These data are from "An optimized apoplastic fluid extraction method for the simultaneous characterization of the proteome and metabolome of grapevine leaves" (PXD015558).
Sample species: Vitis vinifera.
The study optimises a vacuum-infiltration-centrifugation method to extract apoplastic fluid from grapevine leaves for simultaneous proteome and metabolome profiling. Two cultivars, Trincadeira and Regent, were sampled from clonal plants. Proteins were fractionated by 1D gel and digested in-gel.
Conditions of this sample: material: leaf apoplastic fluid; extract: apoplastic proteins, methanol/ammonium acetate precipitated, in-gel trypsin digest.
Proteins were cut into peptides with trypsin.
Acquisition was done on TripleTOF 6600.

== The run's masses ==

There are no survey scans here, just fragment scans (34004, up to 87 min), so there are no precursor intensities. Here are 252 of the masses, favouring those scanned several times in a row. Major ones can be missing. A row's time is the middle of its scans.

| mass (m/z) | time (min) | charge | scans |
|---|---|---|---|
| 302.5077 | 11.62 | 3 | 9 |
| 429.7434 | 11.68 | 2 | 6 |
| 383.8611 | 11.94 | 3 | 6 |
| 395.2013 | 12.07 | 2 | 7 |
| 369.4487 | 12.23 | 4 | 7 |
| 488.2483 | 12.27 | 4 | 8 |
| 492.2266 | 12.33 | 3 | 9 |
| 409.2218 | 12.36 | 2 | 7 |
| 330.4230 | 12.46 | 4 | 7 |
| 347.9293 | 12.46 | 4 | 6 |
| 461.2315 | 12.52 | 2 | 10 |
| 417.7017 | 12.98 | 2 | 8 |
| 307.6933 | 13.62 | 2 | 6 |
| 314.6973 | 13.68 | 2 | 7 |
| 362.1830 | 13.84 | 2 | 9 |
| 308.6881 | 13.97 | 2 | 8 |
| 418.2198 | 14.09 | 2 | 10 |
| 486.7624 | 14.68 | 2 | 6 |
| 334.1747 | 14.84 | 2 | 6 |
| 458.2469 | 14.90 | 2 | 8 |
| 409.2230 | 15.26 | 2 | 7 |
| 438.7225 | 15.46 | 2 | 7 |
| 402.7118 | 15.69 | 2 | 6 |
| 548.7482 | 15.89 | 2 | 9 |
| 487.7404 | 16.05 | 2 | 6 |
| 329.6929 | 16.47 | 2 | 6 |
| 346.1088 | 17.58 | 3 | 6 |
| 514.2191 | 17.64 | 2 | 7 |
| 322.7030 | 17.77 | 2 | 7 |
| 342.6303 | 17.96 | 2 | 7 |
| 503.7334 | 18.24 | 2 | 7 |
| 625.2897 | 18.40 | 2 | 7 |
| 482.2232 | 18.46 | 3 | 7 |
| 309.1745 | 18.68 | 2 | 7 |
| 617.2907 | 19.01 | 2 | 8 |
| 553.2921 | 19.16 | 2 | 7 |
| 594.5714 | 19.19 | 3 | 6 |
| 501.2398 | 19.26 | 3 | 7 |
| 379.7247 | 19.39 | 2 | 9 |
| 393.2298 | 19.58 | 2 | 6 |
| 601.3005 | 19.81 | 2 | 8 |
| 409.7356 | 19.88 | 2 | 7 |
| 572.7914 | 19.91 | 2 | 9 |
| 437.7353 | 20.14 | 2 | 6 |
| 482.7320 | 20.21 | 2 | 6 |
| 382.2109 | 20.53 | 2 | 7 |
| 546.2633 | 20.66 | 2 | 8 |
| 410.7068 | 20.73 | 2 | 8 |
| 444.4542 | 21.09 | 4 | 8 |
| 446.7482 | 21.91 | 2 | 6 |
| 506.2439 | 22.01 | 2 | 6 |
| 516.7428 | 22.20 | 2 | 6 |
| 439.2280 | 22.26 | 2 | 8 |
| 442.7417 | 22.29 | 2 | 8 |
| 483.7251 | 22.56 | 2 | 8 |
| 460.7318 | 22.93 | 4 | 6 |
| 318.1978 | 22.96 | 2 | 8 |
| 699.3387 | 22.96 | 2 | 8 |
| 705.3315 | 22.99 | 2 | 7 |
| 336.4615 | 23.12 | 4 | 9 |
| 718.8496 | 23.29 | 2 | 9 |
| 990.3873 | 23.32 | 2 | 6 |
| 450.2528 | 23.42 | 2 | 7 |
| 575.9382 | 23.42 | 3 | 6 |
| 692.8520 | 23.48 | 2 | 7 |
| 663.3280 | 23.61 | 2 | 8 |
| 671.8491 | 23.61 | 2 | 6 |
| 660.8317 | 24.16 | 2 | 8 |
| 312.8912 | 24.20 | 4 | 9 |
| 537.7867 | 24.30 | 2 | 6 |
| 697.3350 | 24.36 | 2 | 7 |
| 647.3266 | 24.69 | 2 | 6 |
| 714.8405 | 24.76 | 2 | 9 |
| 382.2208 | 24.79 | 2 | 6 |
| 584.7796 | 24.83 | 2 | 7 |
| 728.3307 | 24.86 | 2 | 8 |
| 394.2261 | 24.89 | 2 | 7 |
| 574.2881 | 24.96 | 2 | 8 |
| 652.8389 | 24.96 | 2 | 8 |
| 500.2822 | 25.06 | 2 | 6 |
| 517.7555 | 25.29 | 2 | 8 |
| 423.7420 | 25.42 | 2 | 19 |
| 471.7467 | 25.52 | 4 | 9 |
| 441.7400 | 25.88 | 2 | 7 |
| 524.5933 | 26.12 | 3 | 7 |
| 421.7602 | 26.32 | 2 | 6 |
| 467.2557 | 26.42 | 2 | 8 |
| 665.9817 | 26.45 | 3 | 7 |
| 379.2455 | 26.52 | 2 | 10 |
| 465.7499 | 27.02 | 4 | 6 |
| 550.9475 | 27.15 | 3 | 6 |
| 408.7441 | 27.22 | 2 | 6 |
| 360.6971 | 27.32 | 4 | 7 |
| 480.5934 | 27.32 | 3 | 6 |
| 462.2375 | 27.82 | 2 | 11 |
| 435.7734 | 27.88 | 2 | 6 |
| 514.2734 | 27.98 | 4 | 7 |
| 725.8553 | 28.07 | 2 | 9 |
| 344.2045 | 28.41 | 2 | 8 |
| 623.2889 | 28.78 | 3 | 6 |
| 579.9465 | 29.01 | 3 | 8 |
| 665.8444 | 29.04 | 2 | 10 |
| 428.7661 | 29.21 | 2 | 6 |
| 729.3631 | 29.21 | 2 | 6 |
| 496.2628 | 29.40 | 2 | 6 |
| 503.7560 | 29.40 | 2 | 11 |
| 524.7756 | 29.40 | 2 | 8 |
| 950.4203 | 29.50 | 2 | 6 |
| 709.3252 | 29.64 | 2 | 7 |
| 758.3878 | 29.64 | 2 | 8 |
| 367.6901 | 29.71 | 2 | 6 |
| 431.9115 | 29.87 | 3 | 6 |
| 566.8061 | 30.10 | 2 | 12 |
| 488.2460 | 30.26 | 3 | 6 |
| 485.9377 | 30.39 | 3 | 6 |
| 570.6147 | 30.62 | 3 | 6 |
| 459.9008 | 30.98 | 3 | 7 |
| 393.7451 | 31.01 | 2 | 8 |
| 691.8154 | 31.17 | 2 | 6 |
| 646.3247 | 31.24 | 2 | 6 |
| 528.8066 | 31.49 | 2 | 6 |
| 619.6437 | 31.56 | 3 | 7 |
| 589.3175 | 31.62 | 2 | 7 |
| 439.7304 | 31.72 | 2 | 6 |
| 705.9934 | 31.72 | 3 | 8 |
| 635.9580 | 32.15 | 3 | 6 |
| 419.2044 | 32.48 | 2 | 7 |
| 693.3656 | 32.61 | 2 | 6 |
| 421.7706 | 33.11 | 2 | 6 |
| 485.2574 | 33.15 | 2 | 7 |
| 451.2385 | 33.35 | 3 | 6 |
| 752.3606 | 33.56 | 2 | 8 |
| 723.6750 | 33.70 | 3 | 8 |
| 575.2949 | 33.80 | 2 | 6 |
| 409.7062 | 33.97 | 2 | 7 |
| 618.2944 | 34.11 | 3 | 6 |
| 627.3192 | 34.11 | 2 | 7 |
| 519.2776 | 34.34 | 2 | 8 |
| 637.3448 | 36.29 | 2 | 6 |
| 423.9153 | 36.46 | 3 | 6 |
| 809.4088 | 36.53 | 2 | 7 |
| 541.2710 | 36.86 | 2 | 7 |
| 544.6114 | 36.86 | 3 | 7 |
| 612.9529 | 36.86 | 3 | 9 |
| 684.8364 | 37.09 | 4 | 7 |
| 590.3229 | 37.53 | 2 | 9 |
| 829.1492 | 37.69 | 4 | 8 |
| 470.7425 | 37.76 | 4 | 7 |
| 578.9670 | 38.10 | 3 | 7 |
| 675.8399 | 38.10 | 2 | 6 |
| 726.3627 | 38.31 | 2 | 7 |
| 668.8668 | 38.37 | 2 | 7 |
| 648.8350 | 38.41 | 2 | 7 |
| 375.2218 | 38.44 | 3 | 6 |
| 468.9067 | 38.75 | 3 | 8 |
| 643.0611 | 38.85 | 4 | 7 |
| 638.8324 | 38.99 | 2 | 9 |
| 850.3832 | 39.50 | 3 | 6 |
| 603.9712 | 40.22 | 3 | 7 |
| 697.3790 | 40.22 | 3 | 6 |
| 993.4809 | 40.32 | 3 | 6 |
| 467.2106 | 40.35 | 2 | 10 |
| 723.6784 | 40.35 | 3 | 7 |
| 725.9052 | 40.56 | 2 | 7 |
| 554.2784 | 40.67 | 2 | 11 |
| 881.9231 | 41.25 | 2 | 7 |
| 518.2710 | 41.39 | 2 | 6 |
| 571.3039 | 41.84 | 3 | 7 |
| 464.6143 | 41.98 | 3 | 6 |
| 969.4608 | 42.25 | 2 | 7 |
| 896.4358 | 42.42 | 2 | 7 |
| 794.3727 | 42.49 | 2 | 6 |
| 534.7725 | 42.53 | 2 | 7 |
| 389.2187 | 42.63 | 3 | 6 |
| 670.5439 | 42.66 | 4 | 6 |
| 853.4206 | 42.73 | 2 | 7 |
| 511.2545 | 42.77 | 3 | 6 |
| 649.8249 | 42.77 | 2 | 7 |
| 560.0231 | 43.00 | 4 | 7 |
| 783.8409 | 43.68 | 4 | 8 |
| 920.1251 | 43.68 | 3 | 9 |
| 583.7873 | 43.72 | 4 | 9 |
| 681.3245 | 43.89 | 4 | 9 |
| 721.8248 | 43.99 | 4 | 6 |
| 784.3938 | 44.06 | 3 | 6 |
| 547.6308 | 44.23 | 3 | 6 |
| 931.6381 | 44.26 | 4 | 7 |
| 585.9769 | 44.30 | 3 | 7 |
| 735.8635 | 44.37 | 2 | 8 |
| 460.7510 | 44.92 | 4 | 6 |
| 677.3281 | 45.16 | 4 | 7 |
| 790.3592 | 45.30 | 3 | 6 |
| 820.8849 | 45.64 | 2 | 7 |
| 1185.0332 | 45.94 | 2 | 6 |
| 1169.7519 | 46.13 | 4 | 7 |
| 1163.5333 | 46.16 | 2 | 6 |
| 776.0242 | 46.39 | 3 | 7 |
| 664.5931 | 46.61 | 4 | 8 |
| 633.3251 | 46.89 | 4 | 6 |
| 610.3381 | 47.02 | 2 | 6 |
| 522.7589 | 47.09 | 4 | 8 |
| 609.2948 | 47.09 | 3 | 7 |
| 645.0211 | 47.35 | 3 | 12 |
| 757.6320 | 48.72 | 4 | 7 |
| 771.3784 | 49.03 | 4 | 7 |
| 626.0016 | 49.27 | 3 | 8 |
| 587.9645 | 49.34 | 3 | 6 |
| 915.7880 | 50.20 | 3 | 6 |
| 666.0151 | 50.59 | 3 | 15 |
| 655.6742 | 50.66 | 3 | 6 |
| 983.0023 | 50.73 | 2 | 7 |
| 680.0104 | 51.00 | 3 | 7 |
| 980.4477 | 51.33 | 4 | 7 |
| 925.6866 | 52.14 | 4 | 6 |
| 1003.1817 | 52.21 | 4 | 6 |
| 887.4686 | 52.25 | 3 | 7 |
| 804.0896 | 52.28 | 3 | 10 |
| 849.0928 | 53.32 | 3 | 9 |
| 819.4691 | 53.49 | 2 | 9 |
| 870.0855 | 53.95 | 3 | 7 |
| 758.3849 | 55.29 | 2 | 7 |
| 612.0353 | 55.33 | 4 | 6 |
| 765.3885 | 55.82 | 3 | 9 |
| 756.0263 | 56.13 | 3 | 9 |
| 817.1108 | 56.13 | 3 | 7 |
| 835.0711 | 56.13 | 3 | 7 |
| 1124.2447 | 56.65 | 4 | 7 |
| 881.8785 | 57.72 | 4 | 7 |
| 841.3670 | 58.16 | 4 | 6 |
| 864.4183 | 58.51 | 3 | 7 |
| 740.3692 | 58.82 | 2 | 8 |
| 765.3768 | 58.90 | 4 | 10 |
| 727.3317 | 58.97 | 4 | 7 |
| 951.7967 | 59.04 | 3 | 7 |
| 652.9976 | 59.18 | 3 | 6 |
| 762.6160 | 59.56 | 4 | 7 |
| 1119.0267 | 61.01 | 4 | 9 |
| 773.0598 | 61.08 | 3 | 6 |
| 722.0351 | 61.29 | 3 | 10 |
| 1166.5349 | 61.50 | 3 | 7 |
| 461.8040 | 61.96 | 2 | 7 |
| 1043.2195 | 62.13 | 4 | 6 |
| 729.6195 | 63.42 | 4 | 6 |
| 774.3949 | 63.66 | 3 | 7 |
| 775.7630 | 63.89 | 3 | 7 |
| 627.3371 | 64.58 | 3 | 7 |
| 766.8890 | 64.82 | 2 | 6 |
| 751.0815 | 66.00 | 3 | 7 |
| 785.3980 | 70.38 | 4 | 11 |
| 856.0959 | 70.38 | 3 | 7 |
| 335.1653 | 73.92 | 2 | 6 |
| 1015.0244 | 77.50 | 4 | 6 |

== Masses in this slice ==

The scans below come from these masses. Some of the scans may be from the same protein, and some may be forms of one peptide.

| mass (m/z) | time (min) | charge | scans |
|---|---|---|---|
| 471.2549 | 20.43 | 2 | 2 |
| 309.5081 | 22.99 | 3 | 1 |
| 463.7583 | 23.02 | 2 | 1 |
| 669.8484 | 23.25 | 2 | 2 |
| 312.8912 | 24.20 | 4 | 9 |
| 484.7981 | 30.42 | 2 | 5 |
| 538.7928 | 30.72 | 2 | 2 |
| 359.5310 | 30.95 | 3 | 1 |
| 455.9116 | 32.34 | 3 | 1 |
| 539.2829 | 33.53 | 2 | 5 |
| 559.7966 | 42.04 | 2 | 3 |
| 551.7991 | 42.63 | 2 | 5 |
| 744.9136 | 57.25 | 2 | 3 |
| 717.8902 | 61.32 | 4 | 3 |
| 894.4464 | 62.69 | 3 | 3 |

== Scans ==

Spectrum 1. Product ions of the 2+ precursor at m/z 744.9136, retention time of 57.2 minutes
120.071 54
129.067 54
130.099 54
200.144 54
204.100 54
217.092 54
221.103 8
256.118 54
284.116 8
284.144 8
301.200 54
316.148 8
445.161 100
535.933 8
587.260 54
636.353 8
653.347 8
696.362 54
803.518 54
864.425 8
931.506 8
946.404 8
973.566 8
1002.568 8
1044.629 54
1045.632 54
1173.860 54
Putative IDs:
1. TDVEAAVDLTTLLK [0.90]
Ions assigned: 587.260 -> b6, 803.518 -> y7, 1044.629 -> y10, 1045.632 -> y10 isotope, 316.148 -> b3, 973.566 -> y9

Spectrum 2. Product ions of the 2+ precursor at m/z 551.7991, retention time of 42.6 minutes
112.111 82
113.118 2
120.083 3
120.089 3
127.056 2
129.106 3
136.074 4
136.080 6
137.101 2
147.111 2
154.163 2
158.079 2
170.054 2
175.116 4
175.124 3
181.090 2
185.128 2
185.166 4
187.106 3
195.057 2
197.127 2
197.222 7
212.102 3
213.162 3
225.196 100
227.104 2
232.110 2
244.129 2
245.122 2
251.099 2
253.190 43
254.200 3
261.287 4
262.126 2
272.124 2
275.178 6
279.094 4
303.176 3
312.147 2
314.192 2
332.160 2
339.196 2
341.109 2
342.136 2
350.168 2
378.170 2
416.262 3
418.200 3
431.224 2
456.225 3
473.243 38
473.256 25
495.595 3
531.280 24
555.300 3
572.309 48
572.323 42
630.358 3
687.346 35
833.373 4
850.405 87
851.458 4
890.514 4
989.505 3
Putative IDs:
1. [+26.0157]-LLYDVPNSR [0.70]
Ions assigned: 225.196 -> a2, 850.405 -> y7, 112.111 -> a1, 572.309 -> y5, 253.190 -> b2, 473.243 -> y4, 687.346 -> y6, 531.280 -> b4, 136.074 -> imm. Y, 175.116 -> y1, 279.094 -> internal YD, 833.373 -> y7-NH3, 212.102 -> internal PN, 416.262 -> b3, 456.225 -> y4-NH3, 555.300 -> y5-NH3, 630.358 -> b5, 197.127 -> internal VP, 245.122 -> y2-NH3, 251.099 -> internal YD-CO, 378.170 -> internal YDV

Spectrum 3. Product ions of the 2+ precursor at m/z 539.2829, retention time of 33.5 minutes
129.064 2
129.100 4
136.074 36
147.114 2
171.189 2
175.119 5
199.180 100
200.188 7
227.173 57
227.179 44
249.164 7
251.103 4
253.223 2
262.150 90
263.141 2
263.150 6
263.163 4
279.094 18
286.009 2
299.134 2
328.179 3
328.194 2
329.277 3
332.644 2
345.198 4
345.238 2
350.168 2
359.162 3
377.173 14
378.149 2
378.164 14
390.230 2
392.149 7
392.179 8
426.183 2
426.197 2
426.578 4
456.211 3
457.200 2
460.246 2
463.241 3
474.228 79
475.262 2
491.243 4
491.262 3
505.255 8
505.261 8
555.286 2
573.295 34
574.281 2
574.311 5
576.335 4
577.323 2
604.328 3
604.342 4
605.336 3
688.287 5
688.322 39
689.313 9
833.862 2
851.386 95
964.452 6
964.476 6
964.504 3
Putative IDs:
1. LLYDVPN[+0.9840]SR [0.99]
Ions assigned: 199.180 -> a2, 851.386 -> y7, 262.150 -> y2, 474.228 -> y4, 227.173 -> b2, 688.322 -> y6, 136.074 -> imm. Y, 573.295 -> y5, 279.094 -> internal YD, 377.173 -> y3, 378.164 -> internal YDV, 505.261 -> b4, 392.179 -> internal LYD, 263.150 -> y2 isotope, 964.476 -> y8, 175.119 -> y1, 491.243 -> internal LYDV, 251.103 -> internal YD-CO, 576.335 -> a5, 359.162 -> y3-H2O, 456.211 -> y4-H2O, 604.328 -> b5, 390.230 -> b3, 457.200 -> y4-NH3, 555.286 -> y5-H2O, 426.197 -> y7++

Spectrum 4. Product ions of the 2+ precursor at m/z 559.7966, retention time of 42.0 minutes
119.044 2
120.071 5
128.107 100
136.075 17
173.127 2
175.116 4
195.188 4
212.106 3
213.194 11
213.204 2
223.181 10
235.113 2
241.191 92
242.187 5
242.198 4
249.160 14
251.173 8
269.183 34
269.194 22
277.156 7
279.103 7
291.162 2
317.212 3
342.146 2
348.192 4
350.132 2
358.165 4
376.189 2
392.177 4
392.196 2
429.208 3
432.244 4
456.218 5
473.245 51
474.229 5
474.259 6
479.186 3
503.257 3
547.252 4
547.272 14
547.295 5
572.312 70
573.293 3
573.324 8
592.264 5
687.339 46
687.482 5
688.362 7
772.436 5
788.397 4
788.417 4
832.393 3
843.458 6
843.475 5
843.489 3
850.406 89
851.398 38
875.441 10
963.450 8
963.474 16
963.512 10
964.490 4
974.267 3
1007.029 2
Putative IDs:
1. [+42.0106]-LLYDVPNSR [0.85]
Ions assigned: 128.107 -> a1, 241.191 -> a2, 850.406 -> y7, 572.312 -> y5, 473.245 -> y4, 687.339 -> y6, 851.398 -> y7 isotope, 269.183 -> b2, 136.075 -> imm. Y, 963.474 -> y8, 249.160 -> internal LY-CO, 547.272 -> b4, 251.173 -> b2-H2O, 573.324 -> y5 isotope, 277.156 -> internal LY, 456.218 -> y4-NH3, 964.490 -> y8 isotope, 175.116 -> y1, 242.198 -> a2 isotope, 392.177 -> internal LYD, 432.244 -> b3, 832.393 -> y7-H2O, 376.189 -> y3

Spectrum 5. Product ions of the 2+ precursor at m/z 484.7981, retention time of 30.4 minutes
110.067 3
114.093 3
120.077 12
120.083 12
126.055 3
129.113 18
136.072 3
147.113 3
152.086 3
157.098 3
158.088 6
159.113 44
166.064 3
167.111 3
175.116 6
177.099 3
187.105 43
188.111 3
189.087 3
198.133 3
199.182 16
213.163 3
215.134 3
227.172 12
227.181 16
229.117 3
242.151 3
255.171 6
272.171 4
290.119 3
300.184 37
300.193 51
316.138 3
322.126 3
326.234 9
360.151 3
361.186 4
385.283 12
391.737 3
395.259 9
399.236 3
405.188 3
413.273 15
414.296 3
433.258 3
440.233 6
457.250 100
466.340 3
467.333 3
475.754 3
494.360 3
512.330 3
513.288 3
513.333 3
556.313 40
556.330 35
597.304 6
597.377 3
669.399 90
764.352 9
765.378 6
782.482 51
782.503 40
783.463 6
Putative IDs:
1. SVLLVPQGR [0.99]
Ions assigned: 457.250 -> y4, 669.399 -> y6, 300.193 -> b3, 782.482 -> y7, 159.113 -> a2, 187.105 -> b2, 556.313 -> y5, 129.113 -> imm. R, 199.182 -> internal LL-CO, 413.273 -> b4, 227.172 -> internal LL, 385.283 -> a4, 395.259 -> b4-H2O, 158.088 -> y1-NH3, 175.116 -> y1, 440.233 -> y4-NH3, 188.111 -> b2 isotope, 391.737 -> y7++, 512.330 -> b5

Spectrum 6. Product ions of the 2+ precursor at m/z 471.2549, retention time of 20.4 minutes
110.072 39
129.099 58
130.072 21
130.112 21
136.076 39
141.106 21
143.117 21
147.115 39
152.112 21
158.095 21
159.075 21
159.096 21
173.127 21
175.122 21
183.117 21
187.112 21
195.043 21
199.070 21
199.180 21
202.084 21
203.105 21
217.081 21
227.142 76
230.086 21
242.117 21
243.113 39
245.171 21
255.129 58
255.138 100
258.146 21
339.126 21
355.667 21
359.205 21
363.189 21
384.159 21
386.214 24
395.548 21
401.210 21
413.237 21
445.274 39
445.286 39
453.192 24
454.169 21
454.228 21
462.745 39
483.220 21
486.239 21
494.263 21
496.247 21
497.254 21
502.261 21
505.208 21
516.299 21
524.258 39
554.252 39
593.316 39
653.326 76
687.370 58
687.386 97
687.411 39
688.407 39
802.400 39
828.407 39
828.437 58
Putative IDs:
1. [+26.0157]-IDNQGLQK [0.75]
Ions assigned: 255.138 -> b2, 687.386 -> y6, 227.142 -> a2, 147.115 -> y1, 445.274 -> y4, 462.745 -> precursor-NH3++, 554.252 -> b5, 802.400 -> y7, 258.146 -> y2-NH3, 497.254 -> b4

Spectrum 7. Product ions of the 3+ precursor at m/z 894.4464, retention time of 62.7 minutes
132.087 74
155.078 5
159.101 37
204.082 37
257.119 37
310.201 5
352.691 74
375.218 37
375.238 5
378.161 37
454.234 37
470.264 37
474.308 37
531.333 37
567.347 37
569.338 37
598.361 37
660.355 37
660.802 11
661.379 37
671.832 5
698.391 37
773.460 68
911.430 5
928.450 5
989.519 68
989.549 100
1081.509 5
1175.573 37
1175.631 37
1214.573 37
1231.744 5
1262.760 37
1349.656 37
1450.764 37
Putative IDs:
1. QQLIDGQYVDATSSWSELEGVISR [0.90]
Ions assigned: 773.460 -> y7, 989.519 -> y9, 257.119 -> b2, 470.264 -> internal QLID, 474.308 -> y4, 531.333 -> y5, 660.355 -> y6, 1175.631 -> y10, 1214.573 -> b11-NH3, 1349.656 -> y12, 1450.764 -> y13, 375.238 -> y3, 928.450 -> b8-H2O

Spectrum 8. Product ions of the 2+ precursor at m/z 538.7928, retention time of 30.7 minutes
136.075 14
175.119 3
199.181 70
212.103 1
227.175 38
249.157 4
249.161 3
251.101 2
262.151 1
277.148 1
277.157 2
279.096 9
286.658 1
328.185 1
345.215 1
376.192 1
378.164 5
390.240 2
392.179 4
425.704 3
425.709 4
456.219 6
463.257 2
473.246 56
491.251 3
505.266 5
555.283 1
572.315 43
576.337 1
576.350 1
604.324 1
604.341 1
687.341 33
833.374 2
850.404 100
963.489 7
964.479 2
Compared with scan 3, this peptide measures about 0.98 Da lighter. Recurring here: that scan's b2, b3, b4, b5, y1 and y2. Moved by the same mass: scan 3's y3 to 376.192, y4 to 473.246, y5 to 572.315, y6 to 687.341, y7 to 850.404.
Putative IDs:
1. LLYDVPNSR [0.99]
Ions assigned: 850.404 -> y7, 199.181 -> a2, 473.246 -> y4, 572.315 -> y5, 227.175 -> b2, 687.341 -> y6, 136.075 -> imm. Y, 279.096 -> internal YD, 963.489 -> y8, 456.219 -> y4-NH3, 378.164 -> internal YDV, 505.266 -> b4, 392.179 -> internal LYD, 425.704 -> y7++, 249.161 -> internal LY-CO, 491.251 -> internal LYDV, 175.119 -> y1, 964.479 -> y8 isotope, 251.101 -> internal YD-CO, 390.240 -> b3, 277.157 -> internal LY, 833.374 -> y7-NH3, 212.103 -> internal PN, 576.337 -> a5, 604.341 -> b5, 262.151 -> y2, 376.192 -> y3, 555.283 -> y5-NH3, 286.658 -> y5++

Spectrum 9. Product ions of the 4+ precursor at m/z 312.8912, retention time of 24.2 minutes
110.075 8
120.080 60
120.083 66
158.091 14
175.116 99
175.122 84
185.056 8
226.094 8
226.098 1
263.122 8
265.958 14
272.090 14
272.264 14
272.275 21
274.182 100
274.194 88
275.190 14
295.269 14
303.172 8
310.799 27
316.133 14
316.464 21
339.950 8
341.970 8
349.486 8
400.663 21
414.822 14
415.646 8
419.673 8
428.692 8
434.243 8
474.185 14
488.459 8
Putative IDs: not identified

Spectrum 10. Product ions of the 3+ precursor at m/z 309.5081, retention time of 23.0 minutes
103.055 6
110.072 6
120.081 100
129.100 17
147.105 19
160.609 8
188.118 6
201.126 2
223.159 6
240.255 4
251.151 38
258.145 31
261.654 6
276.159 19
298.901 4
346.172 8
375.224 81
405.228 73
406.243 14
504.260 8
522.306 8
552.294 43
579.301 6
Putative IDs:
1. HLPGFVEK [0.99]
Ions assigned: 120.081 -> imm. F, 375.224 -> y3, 405.228 -> b4, 552.294 -> b5, 251.151 -> b2, 258.145 -> y2-H2O, 276.159 -> y2, 129.100 -> y1-H2O, 522.306 -> y4, 110.072 -> imm. H, 188.118 -> y3++, 223.159 -> a2, 261.654 -> y4++, 579.301 -> y5

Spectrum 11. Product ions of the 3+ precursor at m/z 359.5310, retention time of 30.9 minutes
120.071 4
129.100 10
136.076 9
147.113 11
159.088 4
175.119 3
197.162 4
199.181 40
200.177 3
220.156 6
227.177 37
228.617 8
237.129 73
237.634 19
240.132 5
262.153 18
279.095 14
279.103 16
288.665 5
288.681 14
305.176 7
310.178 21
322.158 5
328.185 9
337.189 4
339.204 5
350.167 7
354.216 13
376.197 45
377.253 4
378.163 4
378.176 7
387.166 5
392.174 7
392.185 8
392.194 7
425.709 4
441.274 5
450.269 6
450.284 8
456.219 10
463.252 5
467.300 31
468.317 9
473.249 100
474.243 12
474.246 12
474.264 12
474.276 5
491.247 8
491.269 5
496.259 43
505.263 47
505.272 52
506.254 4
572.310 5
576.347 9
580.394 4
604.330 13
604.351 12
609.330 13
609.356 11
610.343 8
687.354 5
Same neutral mass as scan 8, in a different charge state and at about the same time. Shared peaks include that scan's b5, y1, y2, y3, y4, y5, y6 and y7++.
Putative IDs:
1. LLYDVPNSR [0.99]
Ions assigned: 473.249 -> y4, 237.129 -> y4++, 505.263 -> b4, 376.197 -> y3, 199.181 -> a2, 227.177 -> b2, 237.634 -> y4++ isotope, 262.153 -> y2, 279.095 -> internal YD, 604.330 -> b5, 474.246 -> y4 isotope, 456.219 -> y4-NH3, 136.076 -> imm. Y, 576.347 -> a5, 392.185 -> internal LYD, 491.247 -> internal LYDV, 228.617 -> y4-NH3++, 572.310 -> y5, 687.354 -> y6, 378.163 -> internal YDV, 425.709 -> y7++, 175.119 -> y1

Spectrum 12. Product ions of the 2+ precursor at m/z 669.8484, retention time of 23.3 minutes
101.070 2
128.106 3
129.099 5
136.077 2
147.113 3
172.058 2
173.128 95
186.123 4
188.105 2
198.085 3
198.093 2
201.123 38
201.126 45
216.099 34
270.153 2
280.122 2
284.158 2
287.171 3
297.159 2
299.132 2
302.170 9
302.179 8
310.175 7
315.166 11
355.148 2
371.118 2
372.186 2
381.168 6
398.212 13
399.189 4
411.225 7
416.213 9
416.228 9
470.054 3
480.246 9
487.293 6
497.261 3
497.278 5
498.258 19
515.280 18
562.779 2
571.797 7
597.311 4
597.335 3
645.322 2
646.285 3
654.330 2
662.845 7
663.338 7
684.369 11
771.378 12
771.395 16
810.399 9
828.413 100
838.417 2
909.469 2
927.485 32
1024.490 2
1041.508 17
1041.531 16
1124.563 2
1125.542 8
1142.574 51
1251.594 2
Putative IDs:
1. TVTNVGTPASTYK [0.95]
Ions assigned: 173.128 -> a2, 201.123 -> b2, 498.258 -> y4, 515.280 -> b5, 315.166 -> internal VTN, 416.213 -> b4, 302.170 -> b3, 480.246 -> y4-H2O, 411.225 -> y3, 310.175 -> y2, 487.293 -> a5, 497.278 -> b5-H2O, 399.189 -> b4-NH3, 147.113 -> y1, 372.186 -> internal TNVG, 284.158 -> b3-H2O, 297.159 -> internal VTN-H2O, 136.077 -> imm. Y

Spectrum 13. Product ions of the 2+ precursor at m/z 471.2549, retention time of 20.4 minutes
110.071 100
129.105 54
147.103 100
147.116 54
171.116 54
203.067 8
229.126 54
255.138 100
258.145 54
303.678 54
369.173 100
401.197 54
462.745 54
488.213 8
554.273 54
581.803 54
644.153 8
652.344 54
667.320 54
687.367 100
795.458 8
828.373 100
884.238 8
Putative IDs:
1. [+26.0157]-IDNQGLQK [0.85]
Ions assigned: 255.138 -> b2, 369.173 -> b3, 687.367 -> y6, 129.105 -> y1-H2O, 147.116 -> y1, 171.116 -> internal GL, 258.145 -> y2-NH3, 462.745 -> precursor-NH3++, 554.273 -> b5, 667.320 -> b6

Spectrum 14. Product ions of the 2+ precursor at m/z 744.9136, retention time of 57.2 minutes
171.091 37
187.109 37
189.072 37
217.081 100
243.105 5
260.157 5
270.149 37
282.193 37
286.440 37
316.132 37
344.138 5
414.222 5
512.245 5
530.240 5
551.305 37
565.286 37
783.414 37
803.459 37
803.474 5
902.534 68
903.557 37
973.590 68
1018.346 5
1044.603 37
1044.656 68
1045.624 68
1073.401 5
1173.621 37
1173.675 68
Putative IDs:
1. TDVEAAVDLTTLLK [0.90]
Ions assigned: 217.081 -> b2, 902.534 -> y8, 973.590 -> y9, 1044.656 -> y10, 1173.675 -> y11, 344.138 -> internal DVE, 803.474 -> y7

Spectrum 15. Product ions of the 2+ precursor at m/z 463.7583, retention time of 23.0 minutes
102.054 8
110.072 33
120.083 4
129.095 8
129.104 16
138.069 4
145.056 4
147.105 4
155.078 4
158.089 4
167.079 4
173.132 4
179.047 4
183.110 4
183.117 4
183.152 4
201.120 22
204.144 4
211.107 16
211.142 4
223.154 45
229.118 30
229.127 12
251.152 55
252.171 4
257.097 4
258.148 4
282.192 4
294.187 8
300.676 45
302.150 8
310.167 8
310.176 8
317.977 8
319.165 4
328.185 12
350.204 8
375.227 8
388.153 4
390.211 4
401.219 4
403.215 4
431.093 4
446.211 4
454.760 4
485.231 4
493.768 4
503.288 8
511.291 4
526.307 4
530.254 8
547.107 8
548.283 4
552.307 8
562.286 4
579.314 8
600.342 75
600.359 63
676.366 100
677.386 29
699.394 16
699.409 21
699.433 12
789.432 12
The same neutral mass as scan 10, at another charge and at about the same time. The peaks in common include scan 10's b2, b5, y3 and y5.
Putative IDs:
1. HLPGFVEK [0.99]
Ions assigned: 676.366 -> y6, 251.152 -> b2, 223.154 -> a2, 110.072 -> imm. H, 129.104 -> y1-H2O, 789.432 -> y7, 102.054 -> imm. E, 302.150 -> internal PGF, 375.227 -> y3, 552.307 -> b5, 579.314 -> y5, 120.083 -> imm. F, 258.148 -> y2-H2O, 401.219 -> internal PGFV, 454.760 -> precursor-H2O++, 562.286 -> y5-NH3

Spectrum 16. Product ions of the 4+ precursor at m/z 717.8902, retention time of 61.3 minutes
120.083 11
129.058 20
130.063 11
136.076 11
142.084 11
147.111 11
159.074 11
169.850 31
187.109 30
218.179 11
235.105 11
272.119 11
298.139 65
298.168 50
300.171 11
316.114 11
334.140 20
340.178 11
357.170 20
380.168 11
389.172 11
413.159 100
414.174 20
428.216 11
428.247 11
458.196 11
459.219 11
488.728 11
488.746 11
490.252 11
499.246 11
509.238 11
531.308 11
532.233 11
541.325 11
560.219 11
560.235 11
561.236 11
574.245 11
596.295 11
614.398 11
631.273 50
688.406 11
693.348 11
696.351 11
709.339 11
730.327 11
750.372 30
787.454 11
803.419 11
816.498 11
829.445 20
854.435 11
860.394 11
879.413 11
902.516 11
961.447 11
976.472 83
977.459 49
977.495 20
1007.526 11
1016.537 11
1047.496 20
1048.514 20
Putative IDs:
1. KADLLFVDNPVGTGYSFVEDTKLLVK [0.65]
Ions assigned: 298.139 -> b3-NH3, 120.083 -> imm. F, 136.076 -> imm. Y, 147.111 -> y1, 428.247 -> b4, 541.325 -> b5, 688.406 -> b6, 787.454 -> b7, 816.498 -> y7, 902.516 -> b8, 1016.537 -> b9

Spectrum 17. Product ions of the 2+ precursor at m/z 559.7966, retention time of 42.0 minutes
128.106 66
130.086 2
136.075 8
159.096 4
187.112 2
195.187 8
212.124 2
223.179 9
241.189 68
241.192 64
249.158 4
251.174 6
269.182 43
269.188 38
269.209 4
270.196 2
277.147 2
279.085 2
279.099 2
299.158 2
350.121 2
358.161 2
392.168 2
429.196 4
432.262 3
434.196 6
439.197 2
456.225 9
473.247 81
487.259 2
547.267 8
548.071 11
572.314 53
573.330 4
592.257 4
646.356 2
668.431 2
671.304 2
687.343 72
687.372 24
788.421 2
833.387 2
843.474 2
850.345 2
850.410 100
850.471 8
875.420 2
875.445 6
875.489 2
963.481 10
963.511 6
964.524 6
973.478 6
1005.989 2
Same precursor as scan 4 and at about the same time. Recurring here: scan 4's b2, b4, y4, y5, y6, y7 and y8.
Putative IDs:
1. [+42.0106]-LLYDVPNSR [0.80]
Ions assigned: 850.410 -> y7, 473.247 -> y4, 687.343 -> y6, 128.106 -> a1, 241.192 -> a2, 572.314 -> y5, 269.188 -> b2, 963.481 -> y8, 456.225 -> y4-NH3, 136.075 -> imm. Y, 547.267 -> b4, 251.174 -> b2-H2O, 432.262 -> b3, 270.196 -> b2 isotope, 279.099 -> internal YD, 646.356 -> b5, 833.387 -> y7-NH3

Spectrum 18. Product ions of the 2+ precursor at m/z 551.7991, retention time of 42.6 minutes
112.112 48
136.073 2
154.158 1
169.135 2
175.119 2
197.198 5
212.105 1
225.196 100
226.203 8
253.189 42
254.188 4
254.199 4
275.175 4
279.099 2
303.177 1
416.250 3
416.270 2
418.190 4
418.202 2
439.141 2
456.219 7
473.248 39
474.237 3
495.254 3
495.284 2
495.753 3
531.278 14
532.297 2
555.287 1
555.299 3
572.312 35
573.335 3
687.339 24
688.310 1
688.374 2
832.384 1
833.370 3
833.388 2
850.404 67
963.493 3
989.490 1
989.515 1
Against scan 11, the neutral mass is about 26.01 Da heavier. The peaks in common include scan 11's y1, y4, y5 and y6. Shifted by that mass: that scan's b2 to 253.189, b4 to 531.278.
Putative IDs:
1. [+26.0157]-LLYDVPNSR [0.75]
Ions assigned: 225.196 -> a2, 850.404 -> y7, 112.112 -> a1, 253.189 -> b2, 473.248 -> y4, 572.312 -> y5, 687.339 -> y6, 531.278 -> b4, 226.203 -> a2 isotope, 456.219 -> y4-NH3, 254.188 -> b2 isotope, 416.250 -> b3, 833.370 -> y7-NH3, 963.493 -> y8, 175.119 -> y1, 279.099 -> internal YD, 136.073 -> imm. Y, 212.105 -> internal PN, 555.287 -> y5-NH3, 832.384 -> y7-H2O

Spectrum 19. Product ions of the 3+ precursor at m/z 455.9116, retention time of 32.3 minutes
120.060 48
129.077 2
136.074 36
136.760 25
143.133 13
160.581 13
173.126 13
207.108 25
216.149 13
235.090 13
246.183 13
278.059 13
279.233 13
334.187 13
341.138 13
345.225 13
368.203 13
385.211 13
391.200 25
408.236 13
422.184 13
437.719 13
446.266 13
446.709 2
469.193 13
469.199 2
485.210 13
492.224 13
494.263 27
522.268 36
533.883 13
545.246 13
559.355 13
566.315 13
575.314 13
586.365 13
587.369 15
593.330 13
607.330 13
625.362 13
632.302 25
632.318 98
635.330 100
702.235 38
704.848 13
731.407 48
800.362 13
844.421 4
Putative IDs:
1. RYAMLVDDGVVK [0.98]
Ions assigned: 635.330 -> b5, 632.318 -> y6, 731.407 -> y7, 136.074 -> imm. Y, 522.268 -> b4, 391.200 -> b3, 173.126 -> y3++, 246.183 -> y2, 607.330 -> a5

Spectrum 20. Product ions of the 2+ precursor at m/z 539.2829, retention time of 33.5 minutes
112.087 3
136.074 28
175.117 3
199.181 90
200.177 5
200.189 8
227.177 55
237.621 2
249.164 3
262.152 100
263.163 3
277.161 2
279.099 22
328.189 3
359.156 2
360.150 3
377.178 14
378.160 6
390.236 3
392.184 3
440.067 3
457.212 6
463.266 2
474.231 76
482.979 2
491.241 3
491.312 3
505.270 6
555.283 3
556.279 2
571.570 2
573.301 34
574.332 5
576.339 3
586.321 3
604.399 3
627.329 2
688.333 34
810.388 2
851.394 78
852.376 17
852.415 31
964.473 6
Same precursor as scan 3 and at about the same time. Shared peaks include that scan's y1, y2, y3, y4, y5, y6, y7 and y8.
Putative IDs:
1. LLYDVPN[+0.9840]SR [0.99]
Ions assigned: 262.152 -> y2, 199.181 -> a2, 851.394 -> y7, 474.231 -> y4, 227.177 -> b2, 573.301 -> y5, 688.333 -> y6, 136.074 -> imm. Y, 279.099 -> internal YD, 377.178 -> y3, 457.212 -> y4-NH3, 505.270 -> b4, 964.473 -> y8, 112.087 -> imm. R-NH3, 175.117 -> y1, 249.164 -> internal LY-CO, 360.150 -> y3-NH3, 390.236 -> b3, 392.184 -> internal LYD, 555.283 -> y5-H2O, 586.321 -> b5-H2O, 237.621 -> y4++, 277.161 -> internal LY, 556.279 -> y5-NH3

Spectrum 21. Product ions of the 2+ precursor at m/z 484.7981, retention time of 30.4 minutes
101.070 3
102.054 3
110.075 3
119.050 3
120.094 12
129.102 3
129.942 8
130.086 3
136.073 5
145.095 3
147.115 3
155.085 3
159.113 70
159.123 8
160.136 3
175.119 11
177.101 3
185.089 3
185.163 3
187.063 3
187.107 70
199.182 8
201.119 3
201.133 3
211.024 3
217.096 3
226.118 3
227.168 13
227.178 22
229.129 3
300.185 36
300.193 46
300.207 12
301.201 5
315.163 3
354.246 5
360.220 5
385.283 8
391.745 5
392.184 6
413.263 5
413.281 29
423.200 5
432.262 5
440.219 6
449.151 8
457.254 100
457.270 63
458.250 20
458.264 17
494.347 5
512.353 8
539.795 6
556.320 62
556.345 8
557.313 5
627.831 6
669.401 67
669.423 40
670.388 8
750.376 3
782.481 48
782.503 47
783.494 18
The same precursor as scan 5 and at about the same time. The peaks in common include that scan's b3, b4, y1, y4, y5, y6, y7 and y7++.
Putative IDs:
1. SVLLVPQGR [0.99]
Ions assigned: 457.254 -> y4, 187.107 -> b2, 159.113 -> a2, 669.401 -> y6, 556.320 -> y5, 782.481 -> y7, 300.193 -> b3, 413.281 -> b4, 227.178 -> internal LL, 458.250 -> y4 isotope, 783.494 -> y7 isotope, 458.264 -> y4 isotope, 175.119 -> y1, 199.182 -> internal LL-CO, 385.283 -> a4, 512.353 -> b5, 440.219 -> y4-NH3, 301.201 -> b3 isotope, 391.745 -> y7++, 494.347 -> b5-H2O, 101.070 -> imm. Q, 226.118 -> internal PQ, 229.129 -> y4++

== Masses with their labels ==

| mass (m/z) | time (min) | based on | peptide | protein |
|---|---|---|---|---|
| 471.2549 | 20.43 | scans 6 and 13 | [+26.0157]-IDNQGLQK | Carboxypeptidase (A0A438F357) |
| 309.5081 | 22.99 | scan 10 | HLPGFVEK | Glutaredoxin-dependent peroxiredoxin (A0A438JST1) |
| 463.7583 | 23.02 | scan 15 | HLPGFVEK | Glutaredoxin-dependent peroxiredoxin (A0A438JST1) |
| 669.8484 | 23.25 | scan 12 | TVTNVGTPASTYK | Cucumisin (A0ABY9D352) |
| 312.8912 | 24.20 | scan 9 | no label | - |
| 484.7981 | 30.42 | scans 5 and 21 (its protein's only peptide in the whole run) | SVLLVPQGR | endo-polygalacturonase (F6HHV9) (rests on one peptide) |
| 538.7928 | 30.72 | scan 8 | LLYDVPNSR | Peptidase A1 domain-containing protein (A0ABY9D3Q3) |
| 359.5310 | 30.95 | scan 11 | LLYDVPNSR | Peptidase A1 domain-containing protein (A0ABY9D3Q3) |
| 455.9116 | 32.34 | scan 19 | RYAMLVDDGVVK | Glutaredoxin-dependent peroxiredoxin (A0A438JST1) |
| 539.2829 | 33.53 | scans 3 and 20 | LLYDVPN[+0.9840]SR | Peptidase A1 domain-containing protein (A0ABY9D3Q3) |
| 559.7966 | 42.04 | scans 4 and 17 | [+42.0106]-LLYDVPNSR | Peptidase A1 domain-containing protein (A0ABY9D3Q3) |
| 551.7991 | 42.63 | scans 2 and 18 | [+26.0157]-LLYDVPNSR (uncertain) | Peptidase A1 domain-containing protein (A0ABY9D3Q3), if the peptide is right |
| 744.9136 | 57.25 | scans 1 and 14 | TDVEAAVDLTTLLK | Carboxypeptidase (A0A438F357) |
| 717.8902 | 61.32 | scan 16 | KADLLFVDNPVGTGYSFVEDTKLLVK (uncertain) | Carboxypeptidase (A0A438F357), if the peptide is right |
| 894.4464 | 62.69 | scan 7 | QQLIDGQYVDATSSWSELEGVISR | Carboxypeptidase (A0A438F357) |

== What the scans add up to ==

- Scans 1, 7, 13 and 14: 3 peptides of Carboxypeptidase (SCPL51_0, A0A438F357). These scans cover residues 118-131, 206-213 and 221-244 of its 466 residues. Scans 6 and 16 may belong here too.
- Scans 10, 15 and 19: 2 peptides of Glutaredoxin-dependent peroxiredoxin (PRXIIE_1, A0A438JST1). These scans cover residues 103-110 and 179-190 of its 212 residues.